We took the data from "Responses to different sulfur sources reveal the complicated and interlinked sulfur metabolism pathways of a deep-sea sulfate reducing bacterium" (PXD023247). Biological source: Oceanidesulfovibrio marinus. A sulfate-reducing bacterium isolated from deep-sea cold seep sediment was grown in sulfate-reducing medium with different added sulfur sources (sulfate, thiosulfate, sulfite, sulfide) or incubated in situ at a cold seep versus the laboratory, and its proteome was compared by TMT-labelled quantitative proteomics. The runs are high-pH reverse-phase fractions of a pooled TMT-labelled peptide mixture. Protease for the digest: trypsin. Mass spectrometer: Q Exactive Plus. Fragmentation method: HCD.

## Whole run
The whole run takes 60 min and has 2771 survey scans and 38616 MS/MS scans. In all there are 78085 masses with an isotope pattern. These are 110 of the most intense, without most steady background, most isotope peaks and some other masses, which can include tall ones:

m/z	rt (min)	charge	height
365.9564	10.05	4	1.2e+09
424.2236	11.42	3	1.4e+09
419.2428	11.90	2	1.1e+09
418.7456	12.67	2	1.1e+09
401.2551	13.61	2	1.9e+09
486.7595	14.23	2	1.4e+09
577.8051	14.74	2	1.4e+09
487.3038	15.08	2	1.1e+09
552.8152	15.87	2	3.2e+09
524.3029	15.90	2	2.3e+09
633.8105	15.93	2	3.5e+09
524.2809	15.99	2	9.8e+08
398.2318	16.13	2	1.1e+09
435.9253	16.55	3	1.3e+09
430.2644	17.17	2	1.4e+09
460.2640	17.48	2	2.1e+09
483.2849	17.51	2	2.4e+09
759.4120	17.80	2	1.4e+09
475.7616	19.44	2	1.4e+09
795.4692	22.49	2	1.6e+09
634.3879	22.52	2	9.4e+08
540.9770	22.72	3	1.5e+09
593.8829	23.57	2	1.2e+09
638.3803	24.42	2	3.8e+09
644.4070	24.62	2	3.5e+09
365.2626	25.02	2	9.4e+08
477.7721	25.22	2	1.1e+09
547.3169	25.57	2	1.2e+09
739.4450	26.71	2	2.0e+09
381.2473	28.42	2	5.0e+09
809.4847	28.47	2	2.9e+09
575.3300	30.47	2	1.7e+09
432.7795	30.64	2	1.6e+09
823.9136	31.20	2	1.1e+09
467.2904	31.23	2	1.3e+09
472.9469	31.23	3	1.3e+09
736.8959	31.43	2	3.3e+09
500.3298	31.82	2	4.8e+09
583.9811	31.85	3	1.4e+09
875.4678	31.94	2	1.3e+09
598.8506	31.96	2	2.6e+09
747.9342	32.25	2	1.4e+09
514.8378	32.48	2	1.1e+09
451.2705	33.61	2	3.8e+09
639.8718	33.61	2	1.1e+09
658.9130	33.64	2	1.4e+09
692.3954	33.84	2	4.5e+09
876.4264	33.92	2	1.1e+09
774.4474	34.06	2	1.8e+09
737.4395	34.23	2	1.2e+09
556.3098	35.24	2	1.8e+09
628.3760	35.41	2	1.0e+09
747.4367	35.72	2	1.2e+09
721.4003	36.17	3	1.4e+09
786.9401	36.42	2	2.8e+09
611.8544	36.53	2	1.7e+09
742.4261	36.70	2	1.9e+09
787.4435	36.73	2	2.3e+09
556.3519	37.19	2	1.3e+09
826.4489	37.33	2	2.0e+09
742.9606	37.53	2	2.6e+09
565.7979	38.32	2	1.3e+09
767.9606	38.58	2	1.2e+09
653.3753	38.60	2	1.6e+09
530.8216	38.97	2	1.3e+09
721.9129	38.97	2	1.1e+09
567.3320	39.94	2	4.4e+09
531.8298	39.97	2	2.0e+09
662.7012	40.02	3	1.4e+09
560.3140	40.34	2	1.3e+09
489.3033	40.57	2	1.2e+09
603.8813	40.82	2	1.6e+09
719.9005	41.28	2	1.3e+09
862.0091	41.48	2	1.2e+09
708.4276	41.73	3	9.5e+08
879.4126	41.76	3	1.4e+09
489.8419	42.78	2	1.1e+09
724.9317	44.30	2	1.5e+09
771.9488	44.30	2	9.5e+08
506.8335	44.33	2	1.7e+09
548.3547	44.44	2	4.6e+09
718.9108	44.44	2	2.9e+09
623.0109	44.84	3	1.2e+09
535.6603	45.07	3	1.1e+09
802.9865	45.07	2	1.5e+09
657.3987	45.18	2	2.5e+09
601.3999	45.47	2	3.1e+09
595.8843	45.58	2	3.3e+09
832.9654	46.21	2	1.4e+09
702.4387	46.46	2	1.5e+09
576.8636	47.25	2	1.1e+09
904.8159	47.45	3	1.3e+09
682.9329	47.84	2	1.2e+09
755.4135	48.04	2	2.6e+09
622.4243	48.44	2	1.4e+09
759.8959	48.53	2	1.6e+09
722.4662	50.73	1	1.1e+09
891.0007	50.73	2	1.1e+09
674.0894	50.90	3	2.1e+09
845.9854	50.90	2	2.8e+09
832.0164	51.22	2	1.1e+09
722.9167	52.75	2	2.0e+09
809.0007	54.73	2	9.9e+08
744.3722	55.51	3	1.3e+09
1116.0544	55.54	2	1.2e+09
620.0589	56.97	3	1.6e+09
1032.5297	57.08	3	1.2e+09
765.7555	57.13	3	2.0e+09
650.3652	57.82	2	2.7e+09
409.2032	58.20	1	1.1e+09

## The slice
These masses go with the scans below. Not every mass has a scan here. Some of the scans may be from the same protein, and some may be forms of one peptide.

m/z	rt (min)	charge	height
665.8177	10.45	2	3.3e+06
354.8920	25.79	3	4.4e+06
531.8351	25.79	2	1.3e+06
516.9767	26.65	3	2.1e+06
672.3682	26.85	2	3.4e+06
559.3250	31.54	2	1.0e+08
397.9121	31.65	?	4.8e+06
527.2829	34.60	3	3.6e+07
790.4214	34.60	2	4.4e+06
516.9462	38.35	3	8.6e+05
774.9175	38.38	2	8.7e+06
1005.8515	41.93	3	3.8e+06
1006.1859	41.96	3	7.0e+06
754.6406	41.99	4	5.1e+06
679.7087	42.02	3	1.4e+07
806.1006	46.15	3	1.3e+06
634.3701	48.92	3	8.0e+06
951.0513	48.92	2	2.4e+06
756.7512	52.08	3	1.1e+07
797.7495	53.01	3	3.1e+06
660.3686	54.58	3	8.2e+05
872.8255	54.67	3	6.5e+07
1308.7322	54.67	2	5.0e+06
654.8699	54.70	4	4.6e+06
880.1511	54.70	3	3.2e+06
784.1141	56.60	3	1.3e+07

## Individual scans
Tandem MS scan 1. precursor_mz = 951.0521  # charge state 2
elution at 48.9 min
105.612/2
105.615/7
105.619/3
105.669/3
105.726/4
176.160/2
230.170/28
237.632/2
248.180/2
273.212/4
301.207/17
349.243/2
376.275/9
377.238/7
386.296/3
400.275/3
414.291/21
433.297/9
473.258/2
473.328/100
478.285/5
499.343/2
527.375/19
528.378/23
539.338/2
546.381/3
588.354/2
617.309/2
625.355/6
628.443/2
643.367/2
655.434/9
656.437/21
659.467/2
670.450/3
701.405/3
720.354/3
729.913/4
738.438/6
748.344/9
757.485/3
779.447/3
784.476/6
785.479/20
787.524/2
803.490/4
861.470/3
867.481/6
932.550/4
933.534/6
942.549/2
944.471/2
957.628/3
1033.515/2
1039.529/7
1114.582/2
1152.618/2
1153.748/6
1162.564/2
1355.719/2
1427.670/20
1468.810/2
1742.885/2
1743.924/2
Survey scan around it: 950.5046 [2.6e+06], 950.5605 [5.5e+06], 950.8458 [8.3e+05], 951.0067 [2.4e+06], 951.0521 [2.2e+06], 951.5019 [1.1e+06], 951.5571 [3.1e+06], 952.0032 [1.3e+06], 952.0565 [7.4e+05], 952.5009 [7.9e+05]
Marked peaks: 376.275 y_1 +K[TMT6plex] | 433.297 y_2 +G | 546.381 y_3 +I | 659.467 y_4 +L | 787.524 y_5 +Q | 957.628 y_7 +GL | 1153.748 y_9 +PV | 779.447 y_13^2+ | 473.258 b_3 +[TMT6plex]-GGE | 617.309 b_5 +SG | 748.344 b_6 +M | 944.471 b_8 +PV | 1114.582 b_10 +GL | 1355.719 b_12 +QL | 1468.810 b_13 +I | 720.354 a_6 | 230.170 intact tag
Peptide call: [TMT6plex]-GGESGMPVGLQLIGK[TMT6plex]
Confidence: probable
Other candidates: none
Protein: Glutamyl-tRNA(Gln) amidotransferase subunit A (gatA, A0ABX6NMF5)
Likely interfering peptide: [TMT6plex]-FTFIEGDIC[Carbamidomethyl]DPK[TMT6plex] (2+, m/z 950.50): 473.328 y_2 | 478.285 b_2 | 588.354 y_3 | 625.355 b_3 | 738.438 b_4 | 861.470 y_5 | 867.481 b_5 | 1033.515 y_7 | 1039.529 b_7 | 1152.618 b_8 | 1162.564 y_8 | 1427.670 b_10

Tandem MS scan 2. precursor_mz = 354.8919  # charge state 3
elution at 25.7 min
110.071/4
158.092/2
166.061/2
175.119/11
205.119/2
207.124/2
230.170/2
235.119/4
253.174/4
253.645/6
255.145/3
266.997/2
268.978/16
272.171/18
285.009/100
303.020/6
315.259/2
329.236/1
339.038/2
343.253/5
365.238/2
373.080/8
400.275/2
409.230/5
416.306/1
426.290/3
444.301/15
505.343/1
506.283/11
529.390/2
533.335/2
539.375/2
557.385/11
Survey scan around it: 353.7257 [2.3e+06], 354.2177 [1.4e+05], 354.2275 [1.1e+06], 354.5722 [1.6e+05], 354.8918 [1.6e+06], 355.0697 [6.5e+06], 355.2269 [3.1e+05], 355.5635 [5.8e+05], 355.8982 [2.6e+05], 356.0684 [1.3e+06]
Marked peaks: 175.119 y_1 +R | 272.171 y_2 +P | 409.230 y_3 +H | 205.119 y_3^2+ | 506.283 y_4 +P | 253.645 y_4^2+ | 343.253 b_1 +[TMT6plex]-L | 444.301 b_2 +T | 557.385 b_3 +L | 158.092 y_1-NH3 | 255.145 y_2-NH3 | 426.290 b_2-H2O | 539.375 b_3-H2O | 315.259 a_1 | 416.306 a_2 | 529.390 a_3 | 110.071 Imm-H | 230.170 intact tag
Peptide call: [TMT6plex]-LTLPHPR
Confidence: confident
Other candidates: none
Protein: 2-amino-4-hydroxy-6-hydroxymethyldihydropteridine pyrophosphokinase (folK, A0ABX6NEB8)

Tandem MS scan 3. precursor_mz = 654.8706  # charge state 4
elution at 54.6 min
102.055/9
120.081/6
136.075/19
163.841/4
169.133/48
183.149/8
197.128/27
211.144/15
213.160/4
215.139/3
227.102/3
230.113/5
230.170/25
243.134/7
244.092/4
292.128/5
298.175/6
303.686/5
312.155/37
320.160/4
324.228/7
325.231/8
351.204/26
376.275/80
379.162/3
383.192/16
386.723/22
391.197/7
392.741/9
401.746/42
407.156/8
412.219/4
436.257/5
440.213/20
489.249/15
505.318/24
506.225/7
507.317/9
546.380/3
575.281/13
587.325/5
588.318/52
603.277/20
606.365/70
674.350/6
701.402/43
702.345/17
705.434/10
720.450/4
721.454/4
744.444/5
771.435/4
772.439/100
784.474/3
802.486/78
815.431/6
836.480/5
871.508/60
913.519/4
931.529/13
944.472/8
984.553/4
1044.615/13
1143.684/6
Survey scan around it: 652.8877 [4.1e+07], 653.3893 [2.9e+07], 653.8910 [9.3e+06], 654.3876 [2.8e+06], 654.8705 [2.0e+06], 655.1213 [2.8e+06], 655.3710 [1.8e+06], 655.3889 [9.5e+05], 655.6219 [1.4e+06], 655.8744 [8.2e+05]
Marked peaks: 376.275 y_1 +K[TMT6plex] | 505.318 y_2 +E | 606.365 y_3 +T | 303.686 y_3^2+ | 705.434 y_4 +V | 802.486 y_5 +P | 401.746 y_5^2+ | 931.529 y_6 +E | 1044.615 y_7 +L | 1143.684 y_8 +V | 489.249 b_3 +[TMT6plex]-GSD | 588.318 b_4 +V | 701.402 b_5 +L | 772.439 b_6 +A | 871.508 b_7 +V | 784.474 y_5-H2O | 392.741 y_5-H2O^2+ | 913.519 y_6-H2O | 744.444 a_6 | 169.133 internal-VP-CO | 197.128 internal-VP | 213.160 internal-VL | 215.139 internal-LE-CO | 227.102 internal-EP | 243.134 internal-LE | 244.092 internal-DAG | 292.128 internal-AGY | 298.175 internal-PVT | 312.155 internal-PVD | 320.160 internal-GYV | 383.192 internal-PVDA | 391.197 internal-AGYV | 407.156 internal-DAGY | 440.213 internal-PVDAG | 603.277 internal-PVDAGY | 102.055 Imm-E | 136.075 Imm-Y | 230.170 intact tag
Peptide call: [TMT6plex]-GSDVLAVPVDAGYVLEPVTEK[TMT6plex]
Confidence: confident
Other candidates: none
Protein: Hydrogenase (E8L03_07150, A0ABX6NDP6)

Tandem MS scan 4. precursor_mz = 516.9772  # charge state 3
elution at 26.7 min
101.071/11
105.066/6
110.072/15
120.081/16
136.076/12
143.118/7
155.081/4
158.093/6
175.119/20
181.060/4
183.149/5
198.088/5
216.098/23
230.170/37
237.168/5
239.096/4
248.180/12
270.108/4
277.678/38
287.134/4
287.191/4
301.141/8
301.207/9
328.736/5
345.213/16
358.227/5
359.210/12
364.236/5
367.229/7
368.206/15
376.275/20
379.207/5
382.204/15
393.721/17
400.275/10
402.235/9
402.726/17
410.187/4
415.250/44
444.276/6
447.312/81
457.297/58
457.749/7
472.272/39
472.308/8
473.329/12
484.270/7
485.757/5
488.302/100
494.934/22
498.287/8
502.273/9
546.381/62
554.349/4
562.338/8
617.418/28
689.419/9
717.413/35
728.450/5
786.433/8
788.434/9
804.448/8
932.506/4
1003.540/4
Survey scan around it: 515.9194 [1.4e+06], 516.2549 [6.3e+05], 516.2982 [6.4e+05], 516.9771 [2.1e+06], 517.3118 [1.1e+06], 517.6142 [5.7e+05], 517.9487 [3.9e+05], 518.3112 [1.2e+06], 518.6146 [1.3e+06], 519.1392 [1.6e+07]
Marked peaks: no ion series assigned
Peptide call: not identified

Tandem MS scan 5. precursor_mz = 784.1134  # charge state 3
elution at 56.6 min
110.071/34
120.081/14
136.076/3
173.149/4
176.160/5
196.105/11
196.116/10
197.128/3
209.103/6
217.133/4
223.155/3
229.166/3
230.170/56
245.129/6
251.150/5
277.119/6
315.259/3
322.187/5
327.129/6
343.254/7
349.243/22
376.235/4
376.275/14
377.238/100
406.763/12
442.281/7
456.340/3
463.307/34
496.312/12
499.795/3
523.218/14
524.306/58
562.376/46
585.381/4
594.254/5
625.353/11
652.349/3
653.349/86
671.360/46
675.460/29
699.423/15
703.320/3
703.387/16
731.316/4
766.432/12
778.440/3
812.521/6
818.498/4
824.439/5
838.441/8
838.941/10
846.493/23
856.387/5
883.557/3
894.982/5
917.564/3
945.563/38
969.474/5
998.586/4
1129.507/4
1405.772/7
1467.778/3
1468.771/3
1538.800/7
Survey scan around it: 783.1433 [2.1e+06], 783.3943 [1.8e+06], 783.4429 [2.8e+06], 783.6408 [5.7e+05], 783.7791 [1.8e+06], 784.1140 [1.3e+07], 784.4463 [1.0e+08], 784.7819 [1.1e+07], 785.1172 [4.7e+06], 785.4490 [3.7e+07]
Marked peaks: 376.275 y_1 +K[TMT6plex] | 463.307 y_2 +S | 562.376 y_3 +V | 675.460 y_4 +L | 812.521 y_5 +H | 406.763 y_5^2+ | 883.557 y_6 +A | 442.281 y_6^2+ | 998.586 y_7 +D | 499.795 y_7^2+ | 1405.772 y_10 +PFY | 703.387 y_10^2+ | 343.254 b_1 +[TMT6plex]-I | 456.340 b_2 +L | 585.381 b_3 +E | 699.423 b_4 +N | 846.493 b_5 +F | 945.563 b_6 +V | 1467.778 b_10 | 1538.800 b_11 +A | 838.441 b_12^2+ +H | 894.982 b_13^2+ +L | 223.155 y_2-H2O^2+ | 315.259 a_1 | 818.498 a_5 | 917.564 a_6 | 778.440 parent-NH3^3+ | 322.187 internal-AHL | 523.218 internal-PFYD | 594.254 internal-PFYDA | 731.316 internal-PFYDAH | 110.071 Imm-H | 120.081 Imm-F | 136.076 Imm-Y | 230.170 intact tag | 838.941 b_12^2+ isotope | 1468.771 b_10 isotope
Peptide call: [TMT6plex]-ILENFVPFYDAHLVSK[TMT6plex]
Confidence: confident
Other candidates: none
Protein: Glutamyl-tRNA(Gln) amidotransferase subunit A (gatA, A0ABX6NMF5)

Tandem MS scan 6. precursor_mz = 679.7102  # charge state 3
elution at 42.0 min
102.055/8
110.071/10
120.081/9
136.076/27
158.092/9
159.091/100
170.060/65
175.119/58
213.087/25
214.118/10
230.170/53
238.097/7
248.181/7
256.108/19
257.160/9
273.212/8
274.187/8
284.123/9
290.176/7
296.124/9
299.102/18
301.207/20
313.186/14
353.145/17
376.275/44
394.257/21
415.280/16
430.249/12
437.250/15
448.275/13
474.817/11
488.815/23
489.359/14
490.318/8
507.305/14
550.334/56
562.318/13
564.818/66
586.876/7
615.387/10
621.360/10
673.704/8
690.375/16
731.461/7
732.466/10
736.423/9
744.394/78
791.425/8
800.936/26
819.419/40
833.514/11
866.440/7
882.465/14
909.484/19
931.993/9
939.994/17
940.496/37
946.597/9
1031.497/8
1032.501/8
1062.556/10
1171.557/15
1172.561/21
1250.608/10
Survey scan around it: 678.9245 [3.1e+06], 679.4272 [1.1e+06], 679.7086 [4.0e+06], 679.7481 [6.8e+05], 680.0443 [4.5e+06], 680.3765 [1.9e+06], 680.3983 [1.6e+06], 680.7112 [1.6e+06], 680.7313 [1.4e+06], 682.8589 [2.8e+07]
Marked peaks: 175.119 y_1 +R | 274.187 y_2 +V | 437.250 y_3 +Y | 550.334 y_4 +L | 909.484 y_7 +LMD | 1250.608 y_10 +PED | 301.207 b_1 +[TMT6plex]-A | 430.249 b_2 +E | 394.257 b_3^2+ +K[TMT6plex] | 507.305 b_5^2+ +PE | 564.818 b_6^2+ +D | 621.360 b_7^2+ +L | 744.394 b_9^2+ +MD | 800.936 b_10^2+ +L | 882.465 b_11^2+ +Y | 931.993 b_12^2+ +V | 158.092 y_1-NH3 | 257.160 y_2-NH3 | 273.212 a_1 | 673.704 parent-H2O^3+ | 102.055 Imm-E | 136.076 Imm-Y | 230.170 intact tag
Peptide call: [TMT6plex]-AEK[TMT6plex]PEDLMDLYVR
Confidence: confident
Other candidates: none
Protein: Glutamyl-tRNA(Gln) amidotransferase subunit A (gatA, A0ABX6NMF5)

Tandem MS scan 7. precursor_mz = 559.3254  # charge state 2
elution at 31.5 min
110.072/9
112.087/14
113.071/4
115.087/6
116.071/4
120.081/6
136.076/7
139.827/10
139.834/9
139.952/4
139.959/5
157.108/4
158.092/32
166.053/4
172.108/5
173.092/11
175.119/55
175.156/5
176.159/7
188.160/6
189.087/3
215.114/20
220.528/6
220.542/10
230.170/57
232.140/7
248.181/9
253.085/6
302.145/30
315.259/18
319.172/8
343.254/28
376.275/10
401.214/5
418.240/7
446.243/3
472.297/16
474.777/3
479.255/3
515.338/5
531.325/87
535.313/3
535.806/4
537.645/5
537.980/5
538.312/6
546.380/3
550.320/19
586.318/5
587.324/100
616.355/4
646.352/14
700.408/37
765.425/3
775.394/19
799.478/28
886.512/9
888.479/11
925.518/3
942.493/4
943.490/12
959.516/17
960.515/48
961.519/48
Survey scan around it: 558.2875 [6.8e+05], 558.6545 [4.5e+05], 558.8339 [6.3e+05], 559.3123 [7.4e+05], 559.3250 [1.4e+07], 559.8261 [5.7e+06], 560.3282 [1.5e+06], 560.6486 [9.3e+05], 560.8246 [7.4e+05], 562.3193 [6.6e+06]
Marked peaks: 175.119 y_1 +R | 232.140 y_2 +G | 319.172 y_3 +S | 418.240 y_4 +V | 531.325 y_5 +I | 646.352 y_6 +D | 775.394 y_7 +E | 343.254 b_1 +[TMT6plex]-I | 472.297 b_2 +E | 587.324 b_3 +D | 700.408 b_4 +I | 799.478 b_5 +V | 886.512 b_6 +S | 157.108 y_1-H2O | 158.092 y_1-NH3 | 215.114 y_2-NH3 | 302.145 y_3-NH3 | 401.214 y_4-NH3 | 925.518 b_7-H2O | 315.259 a_1 | 550.320 parent-H2O^2+ | 112.087 Imm-R-NH3 | 230.170 intact tag
Peptide call: [TMT6plex]-IEDIVSGR
Confidence: confident
Other candidates: none
Protein: succinate dehydrogenase (E8L03_11955, A0ABX6NIT3)

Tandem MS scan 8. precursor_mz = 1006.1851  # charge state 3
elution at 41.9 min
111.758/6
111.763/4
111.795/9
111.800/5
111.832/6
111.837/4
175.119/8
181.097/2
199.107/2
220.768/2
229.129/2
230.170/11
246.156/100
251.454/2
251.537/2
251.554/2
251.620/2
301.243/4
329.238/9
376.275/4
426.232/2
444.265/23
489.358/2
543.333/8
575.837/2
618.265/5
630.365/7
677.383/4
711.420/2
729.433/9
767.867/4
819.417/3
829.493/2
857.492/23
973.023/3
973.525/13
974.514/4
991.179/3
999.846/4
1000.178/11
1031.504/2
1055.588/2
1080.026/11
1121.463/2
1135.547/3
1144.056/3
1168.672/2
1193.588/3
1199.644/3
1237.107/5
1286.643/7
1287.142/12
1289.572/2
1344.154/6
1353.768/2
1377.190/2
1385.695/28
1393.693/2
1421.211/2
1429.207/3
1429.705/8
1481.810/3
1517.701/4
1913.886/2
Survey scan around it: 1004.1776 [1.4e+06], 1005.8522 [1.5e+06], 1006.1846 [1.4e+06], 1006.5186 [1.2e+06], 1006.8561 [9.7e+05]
Marked peaks: 175.119 y_1 +R | 246.156 y_2 +A | 181.097 y_3^2+ +D | 618.265 y_5 +PC[Carbamidomethyl] | 767.867 y_13^2+ | 1031.504 y_18^2+ | 1080.026 y_19^2+ +P | 1144.056 y_20^2+ +Q | 1193.588 y_21^2+ +V | 1237.107 y_22^2+ +S | 1286.643 y_23^2+ +V | 1344.154 y_24^2+ +D | 329.238 b_1 +[TMT6plex]-V | 444.265 b_2 +D | 543.333 b_3 +V | 630.365 b_4 +S | 729.433 b_5 +V | 857.492 b_6 +Q | 1055.588 b_8 +PT | 1168.672 b_9 +I | 1353.768 b_11 +NA | 1481.810 b_12 +Q | 1199.644 b_20^2+ | 1385.695 b_23^2+ +PC[Carbamidomethyl]D | 1421.211 b_24^2+ +A | 229.129 y_2-NH3 | 1121.463 y_9-NH3 | 1517.701 y_13-NH3 | 1135.547 y_20-NH3^2+ | 711.420 b_5-H2O | 1377.190 b_23-NH3^2+ | 301.243 a_1 | 829.493 a_6 | 999.846 parent-H2O^3+ | 1000.178 parent-NH3^3+ | 199.107 internal-PT | 426.232 internal-VQPT | 230.170 intact tag | 1287.142 y_23^2+ isotope
Peptide call: [TMT6plex]-VDVSVQPTINAQPTVVFGC[Carbamidomethyl]RPC[Carbamidomethyl]DAR via the M+1 peak
Confidence: confident
Other candidates: none
Protein: Hydrogenase (E8L03_07150, A0ABX6NDP6)

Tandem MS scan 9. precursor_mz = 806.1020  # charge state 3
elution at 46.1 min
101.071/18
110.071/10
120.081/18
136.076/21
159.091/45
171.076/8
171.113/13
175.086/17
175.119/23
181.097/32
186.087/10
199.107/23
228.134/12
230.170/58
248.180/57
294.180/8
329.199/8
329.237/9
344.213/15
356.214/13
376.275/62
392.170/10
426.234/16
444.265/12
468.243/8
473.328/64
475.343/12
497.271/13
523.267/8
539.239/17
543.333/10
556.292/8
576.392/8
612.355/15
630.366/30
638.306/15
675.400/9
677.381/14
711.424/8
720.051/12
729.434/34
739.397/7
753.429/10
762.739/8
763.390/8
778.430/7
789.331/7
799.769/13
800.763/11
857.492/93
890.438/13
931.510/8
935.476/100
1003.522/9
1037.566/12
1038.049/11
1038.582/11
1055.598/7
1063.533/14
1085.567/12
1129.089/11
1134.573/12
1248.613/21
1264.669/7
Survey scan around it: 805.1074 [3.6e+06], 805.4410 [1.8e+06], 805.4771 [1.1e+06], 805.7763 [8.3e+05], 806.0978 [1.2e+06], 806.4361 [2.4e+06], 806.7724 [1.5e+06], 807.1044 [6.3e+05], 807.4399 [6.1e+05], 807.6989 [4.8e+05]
Marked peaks: 175.119 y_1 +R | 392.170 y_3 +GC[Carbamidomethyl] | 539.239 y_4 +F | 638.306 y_5 +V | 935.476 y_8 +PTV | 468.243 y_8^2+ | 1063.533 y_9 +Q | 1134.573 y_10 +A | 1248.613 y_11 +N | 329.237 b_1 +[TMT6plex]-V | 444.265 b_2 +D | 543.333 b_3 +V | 630.366 b_4 +S | 729.434 b_5 +V | 857.492 b_6 +Q | 1055.598 b_8 +PT | 523.267 y_9-H2O^2+ | 612.355 b_4-H2O | 711.424 b_5-H2O | 171.113 internal-PT-CO | 181.097 internal-PT-H2O | 186.087 internal-NA | 199.107 internal-PT | 228.134 internal-VQ | 426.234 internal-VQPT | 497.271 internal-PTINA | 101.071 Imm-Q | 120.081 Imm-F | 230.170 intact tag
Peptide call: [TMT6plex]-VDVSVQPTINAQPTVVFGC[Carbamidomethyl]R
Confidence: confident
Other candidates: none
Protein: Hydrogenase (E8L03_07150, A0ABX6NDP6)

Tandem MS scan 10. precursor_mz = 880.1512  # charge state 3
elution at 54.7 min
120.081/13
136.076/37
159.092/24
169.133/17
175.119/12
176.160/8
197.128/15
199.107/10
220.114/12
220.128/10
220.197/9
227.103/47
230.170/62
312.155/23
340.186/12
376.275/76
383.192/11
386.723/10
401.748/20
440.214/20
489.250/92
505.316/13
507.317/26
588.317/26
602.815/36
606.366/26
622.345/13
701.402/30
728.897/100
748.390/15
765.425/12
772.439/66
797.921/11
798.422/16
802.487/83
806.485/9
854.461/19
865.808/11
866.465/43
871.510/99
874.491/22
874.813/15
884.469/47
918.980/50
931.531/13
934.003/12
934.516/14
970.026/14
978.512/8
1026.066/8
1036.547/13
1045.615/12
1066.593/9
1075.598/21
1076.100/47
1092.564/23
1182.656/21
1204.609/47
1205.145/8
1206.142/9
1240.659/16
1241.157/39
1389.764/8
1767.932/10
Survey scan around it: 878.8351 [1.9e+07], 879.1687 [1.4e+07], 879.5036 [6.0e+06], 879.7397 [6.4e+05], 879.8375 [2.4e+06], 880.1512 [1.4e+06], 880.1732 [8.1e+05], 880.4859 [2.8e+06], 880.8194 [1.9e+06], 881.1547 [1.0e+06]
Marked peaks: no ion series assigned
Peptide call: no confident match

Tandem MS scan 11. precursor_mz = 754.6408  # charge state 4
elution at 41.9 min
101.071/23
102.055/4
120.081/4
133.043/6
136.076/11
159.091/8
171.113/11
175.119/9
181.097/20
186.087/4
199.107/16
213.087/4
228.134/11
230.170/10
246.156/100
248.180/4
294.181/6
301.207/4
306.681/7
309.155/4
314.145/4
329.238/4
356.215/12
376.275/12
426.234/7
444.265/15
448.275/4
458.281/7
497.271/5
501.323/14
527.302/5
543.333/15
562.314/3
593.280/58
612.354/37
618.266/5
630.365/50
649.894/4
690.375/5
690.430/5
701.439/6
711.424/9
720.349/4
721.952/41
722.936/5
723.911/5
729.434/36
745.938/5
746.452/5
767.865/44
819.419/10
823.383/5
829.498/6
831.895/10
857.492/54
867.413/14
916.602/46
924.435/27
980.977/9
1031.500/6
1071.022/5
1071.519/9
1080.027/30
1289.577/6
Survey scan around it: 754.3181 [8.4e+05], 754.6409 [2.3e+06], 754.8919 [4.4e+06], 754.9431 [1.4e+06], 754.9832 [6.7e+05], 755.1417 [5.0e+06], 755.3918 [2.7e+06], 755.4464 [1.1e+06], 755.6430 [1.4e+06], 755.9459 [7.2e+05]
Relative to scan 9, the neutral mass is about 599.25 Da heavier. Recurring here: scan 9's b_1, b_2, b_3, b_4, b_5, b_6 and y_1. Moved by the same mass, divided by the ion's charge: that scan's y_8^2+ to 767.865 (y_13^2+ here).
Marked peaks: 175.119 y_1 +R | 246.156 y_2 +A | 181.097 y_3^2+ +D | 618.266 y_5 +PC[Carbamidomethyl] | 767.865 y_13^2+ | 831.895 y_14^2+ +Q | 867.413 y_15^2+ +A | 924.435 y_16^2+ +N | 980.977 y_17^2+ +I | 1031.500 y_18^2+ +T | 1080.027 y_19^2+ +P | 720.349 y_19^3+ | 329.238 b_1 +[TMT6plex]-V | 444.265 b_2 +D | 543.333 b_3 +V | 630.365 b_4 +S | 729.434 b_5 +V | 857.492 b_6 +Q | 823.383 y_14-NH3^2+ | 1071.022 y_19-H2O^2+ | 1071.519 y_19-NH3^2+ | 612.354 b_4-H2O | 711.424 b_5-H2O | 701.439 a_5 | 829.498 a_6 | 171.113 internal-PT-CO | 186.087 internal-NA | 199.107 internal-PT | 228.134 internal-VQ | 314.145 internal-NAQ | 426.234 internal-VQPT | 497.271 internal-PTINA | 101.071 Imm-Q | 120.081 Imm-F | 133.043 Imm-C(cam) | 230.170 intact tag
Peptide call: [TMT6plex]-VDVSVQPTINAQPTVVFGC[Carbamidomethyl]RPC[Carbamidomethyl]DAR
Confidence: confident
Other candidates: none
Protein: Hydrogenase (E8L03_07150, A0ABX6NDP6)

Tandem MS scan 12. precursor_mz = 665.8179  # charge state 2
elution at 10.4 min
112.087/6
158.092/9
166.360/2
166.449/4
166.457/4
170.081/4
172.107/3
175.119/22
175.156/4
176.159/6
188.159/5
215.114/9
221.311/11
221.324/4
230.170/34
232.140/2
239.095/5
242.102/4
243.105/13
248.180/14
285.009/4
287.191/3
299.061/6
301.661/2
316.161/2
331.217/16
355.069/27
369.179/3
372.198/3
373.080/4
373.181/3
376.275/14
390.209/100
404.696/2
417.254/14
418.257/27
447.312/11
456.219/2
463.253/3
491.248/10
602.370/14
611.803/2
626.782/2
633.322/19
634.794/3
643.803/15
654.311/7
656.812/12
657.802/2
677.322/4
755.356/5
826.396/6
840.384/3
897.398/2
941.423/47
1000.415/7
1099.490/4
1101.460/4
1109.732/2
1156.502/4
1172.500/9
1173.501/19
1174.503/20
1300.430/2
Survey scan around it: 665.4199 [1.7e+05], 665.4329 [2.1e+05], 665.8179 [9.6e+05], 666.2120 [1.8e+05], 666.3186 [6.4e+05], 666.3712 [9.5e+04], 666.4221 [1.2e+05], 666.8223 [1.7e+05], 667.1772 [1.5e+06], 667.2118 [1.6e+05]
Marked peaks: 175.119 y_1 +R | 232.140 y_2 +G | 390.209 y_4 +GT | 677.322 y_7 +TAD | 840.384 y_8 +Y | 1000.415 y_9 +C[Carbamidomethyl] | 331.217 b_1 +[TMT6plex]-T | 491.248 b_2 +C[Carbamidomethyl] | 654.311 b_3 +Y | 755.356 b_4 +T | 826.396 b_5 +A | 941.423 b_6 +D | 1099.490 b_8 +GT | 158.092 y_1-NH3 | 215.114 y_2-NH3 | 316.161 y_3-NH3 | 372.198 y_4-H2O | 373.181 y_4-NH3 | 463.253 a_2 | 656.812 parent-H2O^2+ | 112.087 Imm-R-NH3 | 230.170 intact tag
Peptide call: [TMT6plex]-TC[Carbamidomethyl]YTADGTGR
Confidence: confident
Other candidates: none
Protein: succinate dehydrogenase (E8L03_11955, A0ABX6NIT3)

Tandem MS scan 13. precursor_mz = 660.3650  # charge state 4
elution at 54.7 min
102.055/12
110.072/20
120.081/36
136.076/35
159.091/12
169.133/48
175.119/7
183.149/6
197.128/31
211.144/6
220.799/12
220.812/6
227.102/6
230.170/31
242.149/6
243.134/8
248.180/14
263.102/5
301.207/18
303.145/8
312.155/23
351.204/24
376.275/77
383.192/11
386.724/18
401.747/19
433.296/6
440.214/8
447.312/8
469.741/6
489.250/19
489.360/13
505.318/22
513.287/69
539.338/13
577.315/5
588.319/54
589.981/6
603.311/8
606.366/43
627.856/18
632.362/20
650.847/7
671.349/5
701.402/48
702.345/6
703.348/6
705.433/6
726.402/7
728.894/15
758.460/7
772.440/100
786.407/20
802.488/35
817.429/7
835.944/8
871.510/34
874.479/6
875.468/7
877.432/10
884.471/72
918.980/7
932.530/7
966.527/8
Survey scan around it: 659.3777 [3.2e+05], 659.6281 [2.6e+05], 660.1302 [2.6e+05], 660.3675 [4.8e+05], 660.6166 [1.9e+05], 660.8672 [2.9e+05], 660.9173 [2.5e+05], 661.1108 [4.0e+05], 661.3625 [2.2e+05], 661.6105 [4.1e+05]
Compared with scan 3, this peptide measures about 21.98 Da heavier. The peaks in common include scan 3's b_6, b_7, y_1, y_2, y_3, y_4, y_5 and y_5^2+.
Marked peaks: 376.275 y_1 +K[TMT6plex] | 505.318 y_2 +E | 606.366 y_3 +T | 705.433 y_4 +V | 802.488 y_5 +P | 401.747 y_5^2+ | 786.407 y_12^2+ | 835.944 y_13^2+ +V | 884.471 y_14^2+ +P | 489.250 b_3 +[TMT6plex]-GSD | 588.319 b_4 +V | 701.402 b_5 +L | 772.440 b_6 +A | 871.510 b_7 +V | 875.468 y_14-H2O^2+ | 169.133 internal-VP-CO | 197.128 internal-VP | 227.102 internal-EP | 243.134 internal-LE | 102.055 Imm-E | 136.076 Imm-Y | 230.170 intact tag
Peptide call: [TMT6plex]-GSDVLAVPVDAGYVLEPVTEK[TMT6plex] + a sodium ion in place of a proton (+21.982 Da) (site open)
Confidence: probable
Other candidates: none
Protein: Hydrogenase (E8L03_07150, A0ABX6NDP6)

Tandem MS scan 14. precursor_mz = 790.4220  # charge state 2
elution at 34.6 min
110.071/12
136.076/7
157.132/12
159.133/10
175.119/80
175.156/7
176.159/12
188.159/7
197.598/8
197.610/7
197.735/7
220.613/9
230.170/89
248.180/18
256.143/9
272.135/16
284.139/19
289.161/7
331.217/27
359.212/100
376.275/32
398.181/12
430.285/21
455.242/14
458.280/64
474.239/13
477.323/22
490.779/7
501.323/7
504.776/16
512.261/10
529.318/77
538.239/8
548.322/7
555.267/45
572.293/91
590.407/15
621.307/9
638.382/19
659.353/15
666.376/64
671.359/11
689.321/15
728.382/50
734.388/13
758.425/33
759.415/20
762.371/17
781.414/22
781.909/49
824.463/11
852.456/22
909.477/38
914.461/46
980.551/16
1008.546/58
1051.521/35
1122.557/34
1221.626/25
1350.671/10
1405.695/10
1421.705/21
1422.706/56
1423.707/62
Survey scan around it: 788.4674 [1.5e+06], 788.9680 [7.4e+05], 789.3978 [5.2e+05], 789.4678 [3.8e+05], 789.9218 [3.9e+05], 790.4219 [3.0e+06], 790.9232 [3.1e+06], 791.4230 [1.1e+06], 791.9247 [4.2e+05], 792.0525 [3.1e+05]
Marked peaks: 175.119 y_1 +R | 289.161 y_2 +N | 572.293 y_4 +PW | 671.359 y_5 +V | 728.382 y_6 +G | 914.461 y_7 +W | 1051.521 y_8 +H | 1122.557 y_9 +A | 1221.626 y_10 +V | 359.212 b_1 +[TMT6plex]-E | 458.280 b_2 +V | 529.318 b_3 +A | 666.376 b_4 +H | 852.456 b_5 +W | 909.477 b_6 +G | 455.242 b_6^2+ | 1008.546 b_7 +V | 504.776 b_7^2+ | 272.135 y_2-NH3 | 555.267 y_4-NH3 | 331.217 a_1 | 430.285 a_2 | 501.323 a_3 | 638.382 a_4 | 824.463 a_5 | 980.551 a_7 | 781.414 parent-H2O^2+ | 781.909 parent-NH3^2+ | 256.143 internal-PW-CO | 284.139 internal-PW | 398.181 internal-PWN | 110.071 Imm-H | 230.170 intact tag
Peptide call: [TMT6plex]-EVAHWGVPWNR
Confidence: confident
Other candidates: none
Protein: succinate dehydrogenase (E8L03_11955, A0ABX6NIT3)

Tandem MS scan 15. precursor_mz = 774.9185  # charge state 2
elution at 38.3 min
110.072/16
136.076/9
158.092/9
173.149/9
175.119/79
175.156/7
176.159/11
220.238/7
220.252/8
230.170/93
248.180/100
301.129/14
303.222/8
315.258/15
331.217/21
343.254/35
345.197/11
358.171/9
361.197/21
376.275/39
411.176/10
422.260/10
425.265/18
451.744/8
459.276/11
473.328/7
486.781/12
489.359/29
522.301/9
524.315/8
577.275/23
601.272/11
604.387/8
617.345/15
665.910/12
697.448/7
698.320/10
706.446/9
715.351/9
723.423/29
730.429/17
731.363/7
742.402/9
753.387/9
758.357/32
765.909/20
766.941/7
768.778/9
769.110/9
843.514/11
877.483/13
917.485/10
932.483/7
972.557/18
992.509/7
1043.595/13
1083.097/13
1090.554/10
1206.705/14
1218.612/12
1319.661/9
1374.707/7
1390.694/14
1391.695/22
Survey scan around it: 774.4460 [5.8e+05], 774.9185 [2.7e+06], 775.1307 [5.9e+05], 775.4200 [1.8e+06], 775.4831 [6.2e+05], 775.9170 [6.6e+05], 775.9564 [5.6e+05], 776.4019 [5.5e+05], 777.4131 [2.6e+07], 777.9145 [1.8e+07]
Marked peaks: 175.119 y_1 +R | 577.275 y_5 | 932.483 y_8 +LLE | 1090.554 y_10 +SA | 1218.612 y_11 +Q | 331.217 b_1 +[TMT6plex]-T | 459.276 b_2 +Q | 617.345 b_4 +SA | 730.429 b_5 +L | 843.514 b_6 +L | 972.557 b_7 +E | 1043.595 b_8 +A | 1374.707 b_11 +MAE | 158.092 y_1-NH3 | 358.171 y_3-NH3 | 303.222 a_1 | 765.909 parent-H2O^2+ | 230.170 intact tag
Peptide call: [TMT6plex]-TQSALLEAMAER
Confidence: confident
Other candidates: none
Protein: MoxR family ATPase (E8L03_17990, A0ABX6NLW9)

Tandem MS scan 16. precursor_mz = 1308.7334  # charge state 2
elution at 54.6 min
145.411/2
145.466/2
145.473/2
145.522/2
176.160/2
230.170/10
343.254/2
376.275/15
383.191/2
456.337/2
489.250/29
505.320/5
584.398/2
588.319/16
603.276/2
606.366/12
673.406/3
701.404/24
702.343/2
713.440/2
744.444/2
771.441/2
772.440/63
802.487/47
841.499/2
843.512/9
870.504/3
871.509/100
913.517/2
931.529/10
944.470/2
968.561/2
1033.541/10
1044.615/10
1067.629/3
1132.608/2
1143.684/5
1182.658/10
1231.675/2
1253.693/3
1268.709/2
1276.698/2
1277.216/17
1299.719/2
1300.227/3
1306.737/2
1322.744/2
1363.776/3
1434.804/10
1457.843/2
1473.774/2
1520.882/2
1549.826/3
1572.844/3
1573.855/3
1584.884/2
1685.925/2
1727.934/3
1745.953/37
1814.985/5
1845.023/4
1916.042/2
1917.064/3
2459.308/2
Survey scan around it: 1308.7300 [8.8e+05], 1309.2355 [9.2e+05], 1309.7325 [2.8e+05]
Same neutral mass as scan 3, in a different charge state and at about the same time. The peaks in common include scan 3's b_7, y_1, y_2, y_3, y_5, y_6, y_7 and y_8.
Marked peaks: 376.275 y_1 +K[TMT6plex] | 505.320 y_2 +E | 606.366 y_3 +T | 802.487 y_5 +PV | 931.529 y_6 +E | 1044.615 y_7 +L | 1143.684 y_8 +V | 1306.737 y_9 +Y | 1363.776 y_10 +G | 1434.804 y_11 +A | 1549.826 y_12 +D | 1745.953 y_14 +PV | 1845.023 y_15 +V | 1916.042 y_16 +A | 489.250 b_3 +[TMT6plex]-GSD | 588.319 b_4 +V | 701.404 b_5 +L | 772.440 b_6 +A | 871.509 b_7 +V | 968.561 b_8 +P | 1067.629 b_9 +V | 1182.658 b_10 +D | 1253.693 b_11 +A | 1473.774 b_13 +GY | 1572.844 b_14 +V | 1685.925 b_15 +L | 1814.985 b_16 +E | 913.517 y_6-H2O | 1727.934 y_14-H2O | 673.406 a_5 | 744.444 a_6 | 843.512 a_7 | 1299.719 parent-H2O^2+ | 1300.227 parent-NH3^2+ | 383.191 internal-PVDA | 603.276 internal-PVDAGY | 230.170 intact tag | 1573.855 b_14 isotope
Peptide call: [TMT6plex]-GSDVLAVPVDAGYVLEPVTEK[TMT6plex]
Confidence: confident
Other candidates: none
Protein: Hydrogenase (E8L03_07150, A0ABX6NDP6)

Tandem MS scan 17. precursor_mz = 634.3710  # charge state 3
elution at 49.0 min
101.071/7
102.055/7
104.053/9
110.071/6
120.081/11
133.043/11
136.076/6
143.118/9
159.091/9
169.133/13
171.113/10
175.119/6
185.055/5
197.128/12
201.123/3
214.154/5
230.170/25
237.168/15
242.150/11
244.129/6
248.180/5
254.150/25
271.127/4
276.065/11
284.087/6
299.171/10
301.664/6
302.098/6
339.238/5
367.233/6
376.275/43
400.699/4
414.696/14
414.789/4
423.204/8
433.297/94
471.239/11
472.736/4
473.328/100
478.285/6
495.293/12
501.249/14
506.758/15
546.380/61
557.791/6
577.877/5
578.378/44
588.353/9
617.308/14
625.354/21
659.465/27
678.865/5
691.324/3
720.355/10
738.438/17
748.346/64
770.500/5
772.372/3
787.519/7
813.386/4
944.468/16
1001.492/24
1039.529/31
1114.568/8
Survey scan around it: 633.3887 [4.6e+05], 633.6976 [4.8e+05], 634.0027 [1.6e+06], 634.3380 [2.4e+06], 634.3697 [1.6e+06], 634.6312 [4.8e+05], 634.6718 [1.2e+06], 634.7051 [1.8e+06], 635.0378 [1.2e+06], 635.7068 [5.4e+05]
Same neutral mass as scan 1, at another charge and at about the same time. Recurring here: that scan's b_6, b_8, b_10, y_1, y_2, y_3, y_4 and y_5.
Marked peaks: 376.275 y_1 +K[TMT6plex] | 433.297 y_2 +G | 546.380 y_3 +I | 659.465 y_4 +L | 787.519 y_5 +Q | 617.308 b_5 | 748.346 b_6 +M | 944.468 b_8 +PV | 1001.492 b_9 +G | 1114.568 b_10 +L | 770.500 y_5-NH3 | 720.355 a_6 | 254.150 internal-PVG | 299.171 internal-GLQ | 367.233 internal-PVGL | 495.293 internal-PVGLQ | 101.071 Imm-Q | 102.055 Imm-E | 104.053 Imm-M | 230.170 intact tag
Peptide call: [TMT6plex]-GGESGMPVGLQLIGK[TMT6plex]
Confidence: confident
Other candidates: none
Protein: Glutamyl-tRNA(Gln) amidotransferase subunit A (gatA, A0ABX6NMF5)
Likely interfering peptide: [TMT6plex]-FTFIEGDIC[Carbamidomethyl]DPK[TMT6plex] (3+, m/z 634.00): 473.328 y_2 | 478.285 b_2 | 588.353 y_3 | 625.354 b_3 | 738.438 b_4 | 1039.529 b_7

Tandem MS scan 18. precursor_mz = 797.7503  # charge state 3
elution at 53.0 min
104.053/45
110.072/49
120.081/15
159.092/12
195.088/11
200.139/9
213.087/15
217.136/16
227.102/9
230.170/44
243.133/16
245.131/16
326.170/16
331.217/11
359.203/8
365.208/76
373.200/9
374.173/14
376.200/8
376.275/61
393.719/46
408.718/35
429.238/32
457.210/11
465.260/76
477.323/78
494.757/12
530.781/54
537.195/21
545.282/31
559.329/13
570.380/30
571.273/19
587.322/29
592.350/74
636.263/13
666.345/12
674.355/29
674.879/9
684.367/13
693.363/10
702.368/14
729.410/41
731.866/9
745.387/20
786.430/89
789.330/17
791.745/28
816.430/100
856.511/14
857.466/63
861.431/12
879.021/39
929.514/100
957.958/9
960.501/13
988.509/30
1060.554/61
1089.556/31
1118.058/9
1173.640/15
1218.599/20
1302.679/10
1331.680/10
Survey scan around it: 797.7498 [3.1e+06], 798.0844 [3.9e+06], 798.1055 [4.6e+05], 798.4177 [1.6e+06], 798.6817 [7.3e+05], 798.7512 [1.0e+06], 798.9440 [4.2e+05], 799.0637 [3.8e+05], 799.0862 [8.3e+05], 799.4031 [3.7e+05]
Marked peaks: 376.275 y_1 +K[TMT6plex] | 477.323 y_2 +T | 592.350 y_3 +D | 729.410 y_4 +H | 365.208 y_4^2+ | 786.430 y_5 +G | 393.719 y_5^2+ | 857.466 y_6 +A | 429.238 y_6^2+ | 988.509 y_7 +M | 494.757 y_7^2+ | 1089.556 y_8 +T | 545.282 y_8^2+ | 1218.599 y_9 +E | 1331.680 y_10 +L | 666.345 y_10^2+ | 731.866 y_11^2+ +M | 331.217 b_1 +[TMT6plex]-T | 559.329 b_3 +VE | 674.355 b_4 +D | 745.387 b_5 +A | 816.430 b_6 +A | 929.514 b_7 +I | 1060.554 b_8 +M | 1173.640 b_9 +L | 1302.679 b_10 +E | 957.958 b_16^2+ | 791.745 parent-H2O^3+ | 195.088 internal-GH | 217.136 internal-IM-CO | 243.133 internal-LE | 245.131 internal-IM | 374.173 internal-MLE | 104.053 Imm-M | 110.072 Imm-H | 230.170 intact tag
Peptide call: [TMT6plex]-TVEDAAIMLETMAGHDTK[TMT6plex]
Confidence: confident
Other candidates: none
Protein: Glutamyl-tRNA(Gln) amidotransferase subunit A (gatA, A0ABX6NMF5)

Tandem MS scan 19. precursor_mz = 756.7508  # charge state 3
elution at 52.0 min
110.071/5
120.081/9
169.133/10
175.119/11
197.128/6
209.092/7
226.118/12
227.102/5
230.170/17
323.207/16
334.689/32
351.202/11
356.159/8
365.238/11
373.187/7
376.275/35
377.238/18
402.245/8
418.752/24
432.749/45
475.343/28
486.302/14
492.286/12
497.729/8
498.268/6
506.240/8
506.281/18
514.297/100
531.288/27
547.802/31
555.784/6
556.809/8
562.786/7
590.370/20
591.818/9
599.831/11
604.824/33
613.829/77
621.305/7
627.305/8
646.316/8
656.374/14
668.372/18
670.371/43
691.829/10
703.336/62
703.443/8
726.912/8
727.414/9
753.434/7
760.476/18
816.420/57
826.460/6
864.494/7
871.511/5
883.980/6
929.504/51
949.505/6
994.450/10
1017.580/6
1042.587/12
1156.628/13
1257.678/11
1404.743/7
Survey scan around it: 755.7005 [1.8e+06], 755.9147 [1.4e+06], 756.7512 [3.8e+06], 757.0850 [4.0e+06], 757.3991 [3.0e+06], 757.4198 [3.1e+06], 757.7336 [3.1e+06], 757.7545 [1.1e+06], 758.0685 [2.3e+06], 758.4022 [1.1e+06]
Marked peaks: 175.119 y_1 +R | 402.245 y_3 +IN | 531.288 y_4 +E | 646.316 y_5 +D | 703.336 y_6 +G | 816.420 y_7 +L | 929.504 y_8 +L | 1042.587 y_9 +I | 1156.628 y_10 +N | 1257.678 y_11 +T | 1404.743 y_12 +F | 377.238 b_1 +[TMT6plex]-F | 514.297 b_2 +H | 668.372 b_4 +PG | 334.689 b_4^2+ | 864.494 b_6 +PV | 432.749 b_6^2+ | 506.281 b_7^2+ +F | 556.809 b_8^2+ +T | 613.829 b_9^2+ +N | 670.371 b_10^2+ +I | 726.912 b_11^2+ +L | 547.802 b_8-H2O^2+ | 604.824 b_9-H2O^2+ | 486.302 a_2 | 169.133 internal-PV-CO | 197.128 internal-PV | 351.202 internal-PGPV | 498.268 internal-PGPVF | 110.071 Imm-H | 120.081 Imm-F | 230.170 intact tag | 727.414 b_11^2+ isotope
Peptide call: [TMT6plex]-FHPGPVFTNILLGDEINR
Confidence: confident
Other candidates: none
Protein: MoxR family ATPase (E8L03_17990, A0ABX6NLW9)

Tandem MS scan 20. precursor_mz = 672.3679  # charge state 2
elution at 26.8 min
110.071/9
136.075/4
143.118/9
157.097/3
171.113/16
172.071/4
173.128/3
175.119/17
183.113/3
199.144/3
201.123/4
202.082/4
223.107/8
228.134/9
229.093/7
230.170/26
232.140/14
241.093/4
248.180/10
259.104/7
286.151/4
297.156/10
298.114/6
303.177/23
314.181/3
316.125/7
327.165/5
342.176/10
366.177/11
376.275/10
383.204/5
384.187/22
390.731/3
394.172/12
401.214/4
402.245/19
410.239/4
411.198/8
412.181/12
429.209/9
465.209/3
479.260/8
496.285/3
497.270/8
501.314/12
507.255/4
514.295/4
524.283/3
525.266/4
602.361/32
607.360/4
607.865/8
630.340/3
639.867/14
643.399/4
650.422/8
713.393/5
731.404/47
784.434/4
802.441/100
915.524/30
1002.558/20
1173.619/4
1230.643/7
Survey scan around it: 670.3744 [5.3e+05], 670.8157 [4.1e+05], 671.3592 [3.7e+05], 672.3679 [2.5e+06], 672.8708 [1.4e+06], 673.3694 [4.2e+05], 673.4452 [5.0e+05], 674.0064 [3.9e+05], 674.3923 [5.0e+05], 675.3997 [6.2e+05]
Marked peaks: 175.119 y_1 +R | 232.140 y_2 +G | 303.177 y_3 +A | 402.245 y_4 +V | 501.314 y_5 +V | 602.361 y_6 +T | 731.404 y_7 +E | 802.441 y_8 +A | 915.524 y_9 +L | 1002.558 y_10 +S | 1173.619 y_12 +GN | 1230.643 y_13 +G | 171.113 b_2 +LG | 228.134 b_3 +G | 342.176 b_4 +N | 429.209 b_5 +S | 286.151 y_3-NH3 | 713.393 y_7-H2O | 784.434 y_8-H2O | 411.198 b_5-H2O | 412.181 b_5-NH3 | 524.283 b_6-H2O | 525.266 b_6-NH3 | 143.118 a_2 | 314.181 a_4 | 401.214 a_5 | 172.071 internal-GN | 173.128 internal-SL-CO | 183.113 internal-SL-H2O | 199.144 internal-VV | 201.123 internal-SL | 202.082 internal-NS | 229.093 internal-GGN | 241.093 internal-GNS-H2O | 259.104 internal-GNS | 316.125 internal-GGNS
Peptide call: LGGNSLAETVVAGR
Confidence: confident
Other candidates: none
Protein: succinate dehydrogenase (E8L03_11955, A0ABX6NIT3)

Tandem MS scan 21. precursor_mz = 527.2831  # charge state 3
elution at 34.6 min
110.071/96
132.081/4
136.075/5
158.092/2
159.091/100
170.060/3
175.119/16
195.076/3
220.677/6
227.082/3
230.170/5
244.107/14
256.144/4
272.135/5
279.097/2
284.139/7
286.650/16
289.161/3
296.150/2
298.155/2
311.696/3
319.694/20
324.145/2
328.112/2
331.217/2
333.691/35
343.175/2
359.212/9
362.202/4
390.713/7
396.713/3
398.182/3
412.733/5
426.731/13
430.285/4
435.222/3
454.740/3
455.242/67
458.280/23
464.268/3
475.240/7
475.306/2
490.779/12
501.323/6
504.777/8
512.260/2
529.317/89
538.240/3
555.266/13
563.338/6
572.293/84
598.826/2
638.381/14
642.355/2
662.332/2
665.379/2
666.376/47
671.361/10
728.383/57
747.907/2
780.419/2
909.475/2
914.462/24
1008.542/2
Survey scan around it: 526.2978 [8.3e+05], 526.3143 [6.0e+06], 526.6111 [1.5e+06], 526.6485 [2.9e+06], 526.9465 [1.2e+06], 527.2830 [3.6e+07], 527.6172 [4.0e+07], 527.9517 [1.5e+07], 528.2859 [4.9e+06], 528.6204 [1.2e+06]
Same neutral mass as scan 14, at another charge and at about the same time. The peaks in common include that scan's b_7, b_7^2+, y_1, y_2, y_4, y_5, y_6 and y_7.
Marked peaks: 175.119 y_1 +R | 289.161 y_2 +N | 475.240 y_3 +W | 572.293 y_4 +P | 286.650 y_4^2+ | 671.361 y_5 +V | 728.383 y_6 +G | 914.462 y_7 +W | 359.212 b_1 +[TMT6plex]-E | 458.280 b_2 +V | 529.317 b_3 +A | 666.376 b_4 +H | 333.691 b_4^2+ | 426.731 b_5^2+ +W | 909.475 b_6 +G | 455.242 b_6^2+ | 1008.542 b_7 +V | 504.777 b_7^2+ | 158.092 y_1-NH3 | 272.135 y_2-NH3 | 555.266 y_4-NH3 | 331.217 a_1 | 430.285 a_2 | 501.323 a_3 | 638.381 a_4 | 244.107 internal-WG | 256.144 internal-PW-CO | 284.139 internal-PW | 296.150 internal-HW-CO | 324.145 internal-HW | 343.175 internal-WGV | 398.182 internal-PWN | 110.071 Imm-H | 159.091 Imm-W | 230.170 intact tag
Peptide call: [TMT6plex]-EVAHWGVPWNR
Confidence: confident
Other candidates: none
Protein: succinate dehydrogenase (E8L03_11955, A0ABX6NIT3)

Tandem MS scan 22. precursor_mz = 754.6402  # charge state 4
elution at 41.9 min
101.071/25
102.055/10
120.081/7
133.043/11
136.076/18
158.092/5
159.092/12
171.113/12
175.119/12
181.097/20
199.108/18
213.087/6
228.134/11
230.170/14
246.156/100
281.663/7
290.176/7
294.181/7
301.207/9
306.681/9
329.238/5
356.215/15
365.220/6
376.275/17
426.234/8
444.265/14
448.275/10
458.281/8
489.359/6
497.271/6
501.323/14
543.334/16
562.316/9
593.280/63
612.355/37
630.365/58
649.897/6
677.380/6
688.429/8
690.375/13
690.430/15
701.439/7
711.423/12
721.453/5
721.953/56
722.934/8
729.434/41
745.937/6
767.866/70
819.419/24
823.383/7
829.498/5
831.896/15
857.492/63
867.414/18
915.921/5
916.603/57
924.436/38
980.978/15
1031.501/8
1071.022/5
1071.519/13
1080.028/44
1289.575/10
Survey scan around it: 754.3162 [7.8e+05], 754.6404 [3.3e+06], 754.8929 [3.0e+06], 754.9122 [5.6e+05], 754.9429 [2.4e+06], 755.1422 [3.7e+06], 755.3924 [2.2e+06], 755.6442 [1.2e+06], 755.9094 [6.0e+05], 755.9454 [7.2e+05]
Same precursor as scan 11 and at about the same time. Shared peaks include scan 11's y_3^2+, y_13^2+, y_14^2+, y_15^2+, y_16^2+, y_17^2+, y_18^2+ and y_19^2+.
Marked peaks: 175.119 y_1 +R | 246.156 y_2 +A | 181.097 y_3^2+ +D | 767.866 y_13^2+ | 831.896 y_14^2+ +Q | 867.414 y_15^2+ +A | 924.436 y_16^2+ +N | 980.978 y_17^2+ +I | 1031.501 y_18^2+ +T | 1080.028 y_19^2+ +P | 329.238 b_1 +[TMT6plex]-V | 444.265 b_2 +D | 543.334 b_3 +V | 630.365 b_4 +S | 729.434 b_5 +V | 857.492 b_6 +Q | 158.092 y_1-NH3 | 823.383 y_14-NH3^2+ | 915.921 y_16-NH3^2+ | 1071.022 y_19-H2O^2+ | 1071.519 y_19-NH3^2+ | 612.355 b_4-H2O | 711.423 b_5-H2O | 701.439 a_5 | 829.498 a_6 | 171.113 internal-PT-CO | 199.108 internal-PT | 228.134 internal-VQ | 426.234 internal-VQPT | 497.271 internal-PTINA | 101.071 Imm-Q | 120.081 Imm-F | 133.043 Imm-C(cam) | 230.170 intact tag
Peptide call: [TMT6plex]-VDVSVQPTINAQPTVVFGC[Carbamidomethyl]RPC[Carbamidomethyl]DAR
Confidence: confident
Other candidates: none
Protein: Hydrogenase (E8L03_07150, A0ABX6NDP6)

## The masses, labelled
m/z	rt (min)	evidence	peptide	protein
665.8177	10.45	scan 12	[TMT6plex]-TC[Carbamidomethyl]YTADGTGR	succinate dehydrogenase (A0ABX6NIT3)
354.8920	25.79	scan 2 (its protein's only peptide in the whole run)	[TMT6plex]-LTLPHPR	folK (rests on one peptide)
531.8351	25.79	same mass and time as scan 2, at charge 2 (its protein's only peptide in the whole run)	[TMT6plex]-LTLPHPR	folK (rests on one peptide)
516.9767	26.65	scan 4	unknown	-
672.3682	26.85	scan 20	LGGNSLAETVVAGR	succinate dehydrogenase (A0ABX6NIT3)
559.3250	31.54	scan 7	[TMT6plex]-IEDIVSGR	succinate dehydrogenase (A0ABX6NIT3)
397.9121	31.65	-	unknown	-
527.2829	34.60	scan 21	[TMT6plex]-EVAHWGVPWNR	succinate dehydrogenase (A0ABX6NIT3)
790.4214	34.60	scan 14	[TMT6plex]-EVAHWGVPWNR	succinate dehydrogenase (A0ABX6NIT3)
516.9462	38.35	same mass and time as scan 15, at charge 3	[TMT6plex]-TQSALLEAMAER	MoxR family ATPase (A0ABX6NLW9)
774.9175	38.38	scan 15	[TMT6plex]-TQSALLEAMAER	MoxR family ATPase (A0ABX6NLW9)
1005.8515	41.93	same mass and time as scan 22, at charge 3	[TMT6plex]-VDVSVQPTINAQPTVVFGC[Carbamidomethyl]RPC[Carbamidomethyl]DAR	Hydrogenase (A0ABX6NDP6)
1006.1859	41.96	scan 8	[TMT6plex]-VDVSVQPTINAQPTVVFGC[Carbamidomethyl]RPC[Carbamidomethyl]DAR via the M+1 peak	Hydrogenase (A0ABX6NDP6)
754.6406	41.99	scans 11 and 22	[TMT6plex]-VDVSVQPTINAQPTVVFGC[Carbamidomethyl]RPC[Carbamidomethyl]DAR	Hydrogenase (A0ABX6NDP6)
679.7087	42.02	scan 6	[TMT6plex]-AEK[TMT6plex]PEDLMDLYVR	gatA
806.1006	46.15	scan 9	[TMT6plex]-VDVSVQPTINAQPTVVFGC[Carbamidomethyl]R	Hydrogenase (A0ABX6NDP6)
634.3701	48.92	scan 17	[TMT6plex]-GGESGMPVGLQLIGK[TMT6plex]	gatA
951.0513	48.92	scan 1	[TMT6plex]-GGESGMPVGLQLIGK[TMT6plex]	gatA
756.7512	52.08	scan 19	[TMT6plex]-FHPGPVFTNILLGDEINR	MoxR family ATPase (A0ABX6NLW9)
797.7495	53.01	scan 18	[TMT6plex]-TVEDAAIMLETMAGHDTK[TMT6plex]	gatA
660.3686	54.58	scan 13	[TMT6plex]-GSDVLAVPVDAGYVLEPVTEK[TMT6plex] plus a sodium ion in place of a proton (+21.982 Da), site not determined	Hydrogenase (A0ABX6NDP6)
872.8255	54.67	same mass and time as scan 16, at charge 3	[TMT6plex]-GSDVLAVPVDAGYVLEPVTEK[TMT6plex]	Hydrogenase (A0ABX6NDP6)
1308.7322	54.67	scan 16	[TMT6plex]-GSDVLAVPVDAGYVLEPVTEK[TMT6plex]	Hydrogenase (A0ABX6NDP6)
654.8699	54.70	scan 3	[TMT6plex]-GSDVLAVPVDAGYVLEPVTEK[TMT6plex]	Hydrogenase (A0ABX6NDP6)
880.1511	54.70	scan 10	unknown	-
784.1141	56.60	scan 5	[TMT6plex]-ILENFVPFYDAHLVSK[TMT6plex]	gatA

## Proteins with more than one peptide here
- Scans 1, 5, 6, 17 and 18: 4 peptides of Glutamyl-tRNA(Gln) amidotransferase subunit A (gatA, A0ABX6NMF5). These scans cover residues 94-109, 218-235, 334-346 and 447-461 of its 490 residues.
- Scans 3, 8, 9, 11, 13, 16 and 22: 3 peptides of Hydrogenase (E8L03_07150, A0ABX6NDP6). These scans cover residues 83-107 and 157-177 of its 352 residues.
- Scans 7, 12, 14, 20 and 21: 4 peptides of succinate dehydrogenase (E8L03_11955, A0ABX6NIT3). These scans cover residues 99-109, 149-158, 406-419 and 452-459 of its 629 residues.
- Scans 15 and 19: 2 peptides of MoxR family ATPase (E8L03_17990, A0ABX6NLW9). These scans cover residues 113-130 and 135-146 of its 331 residues.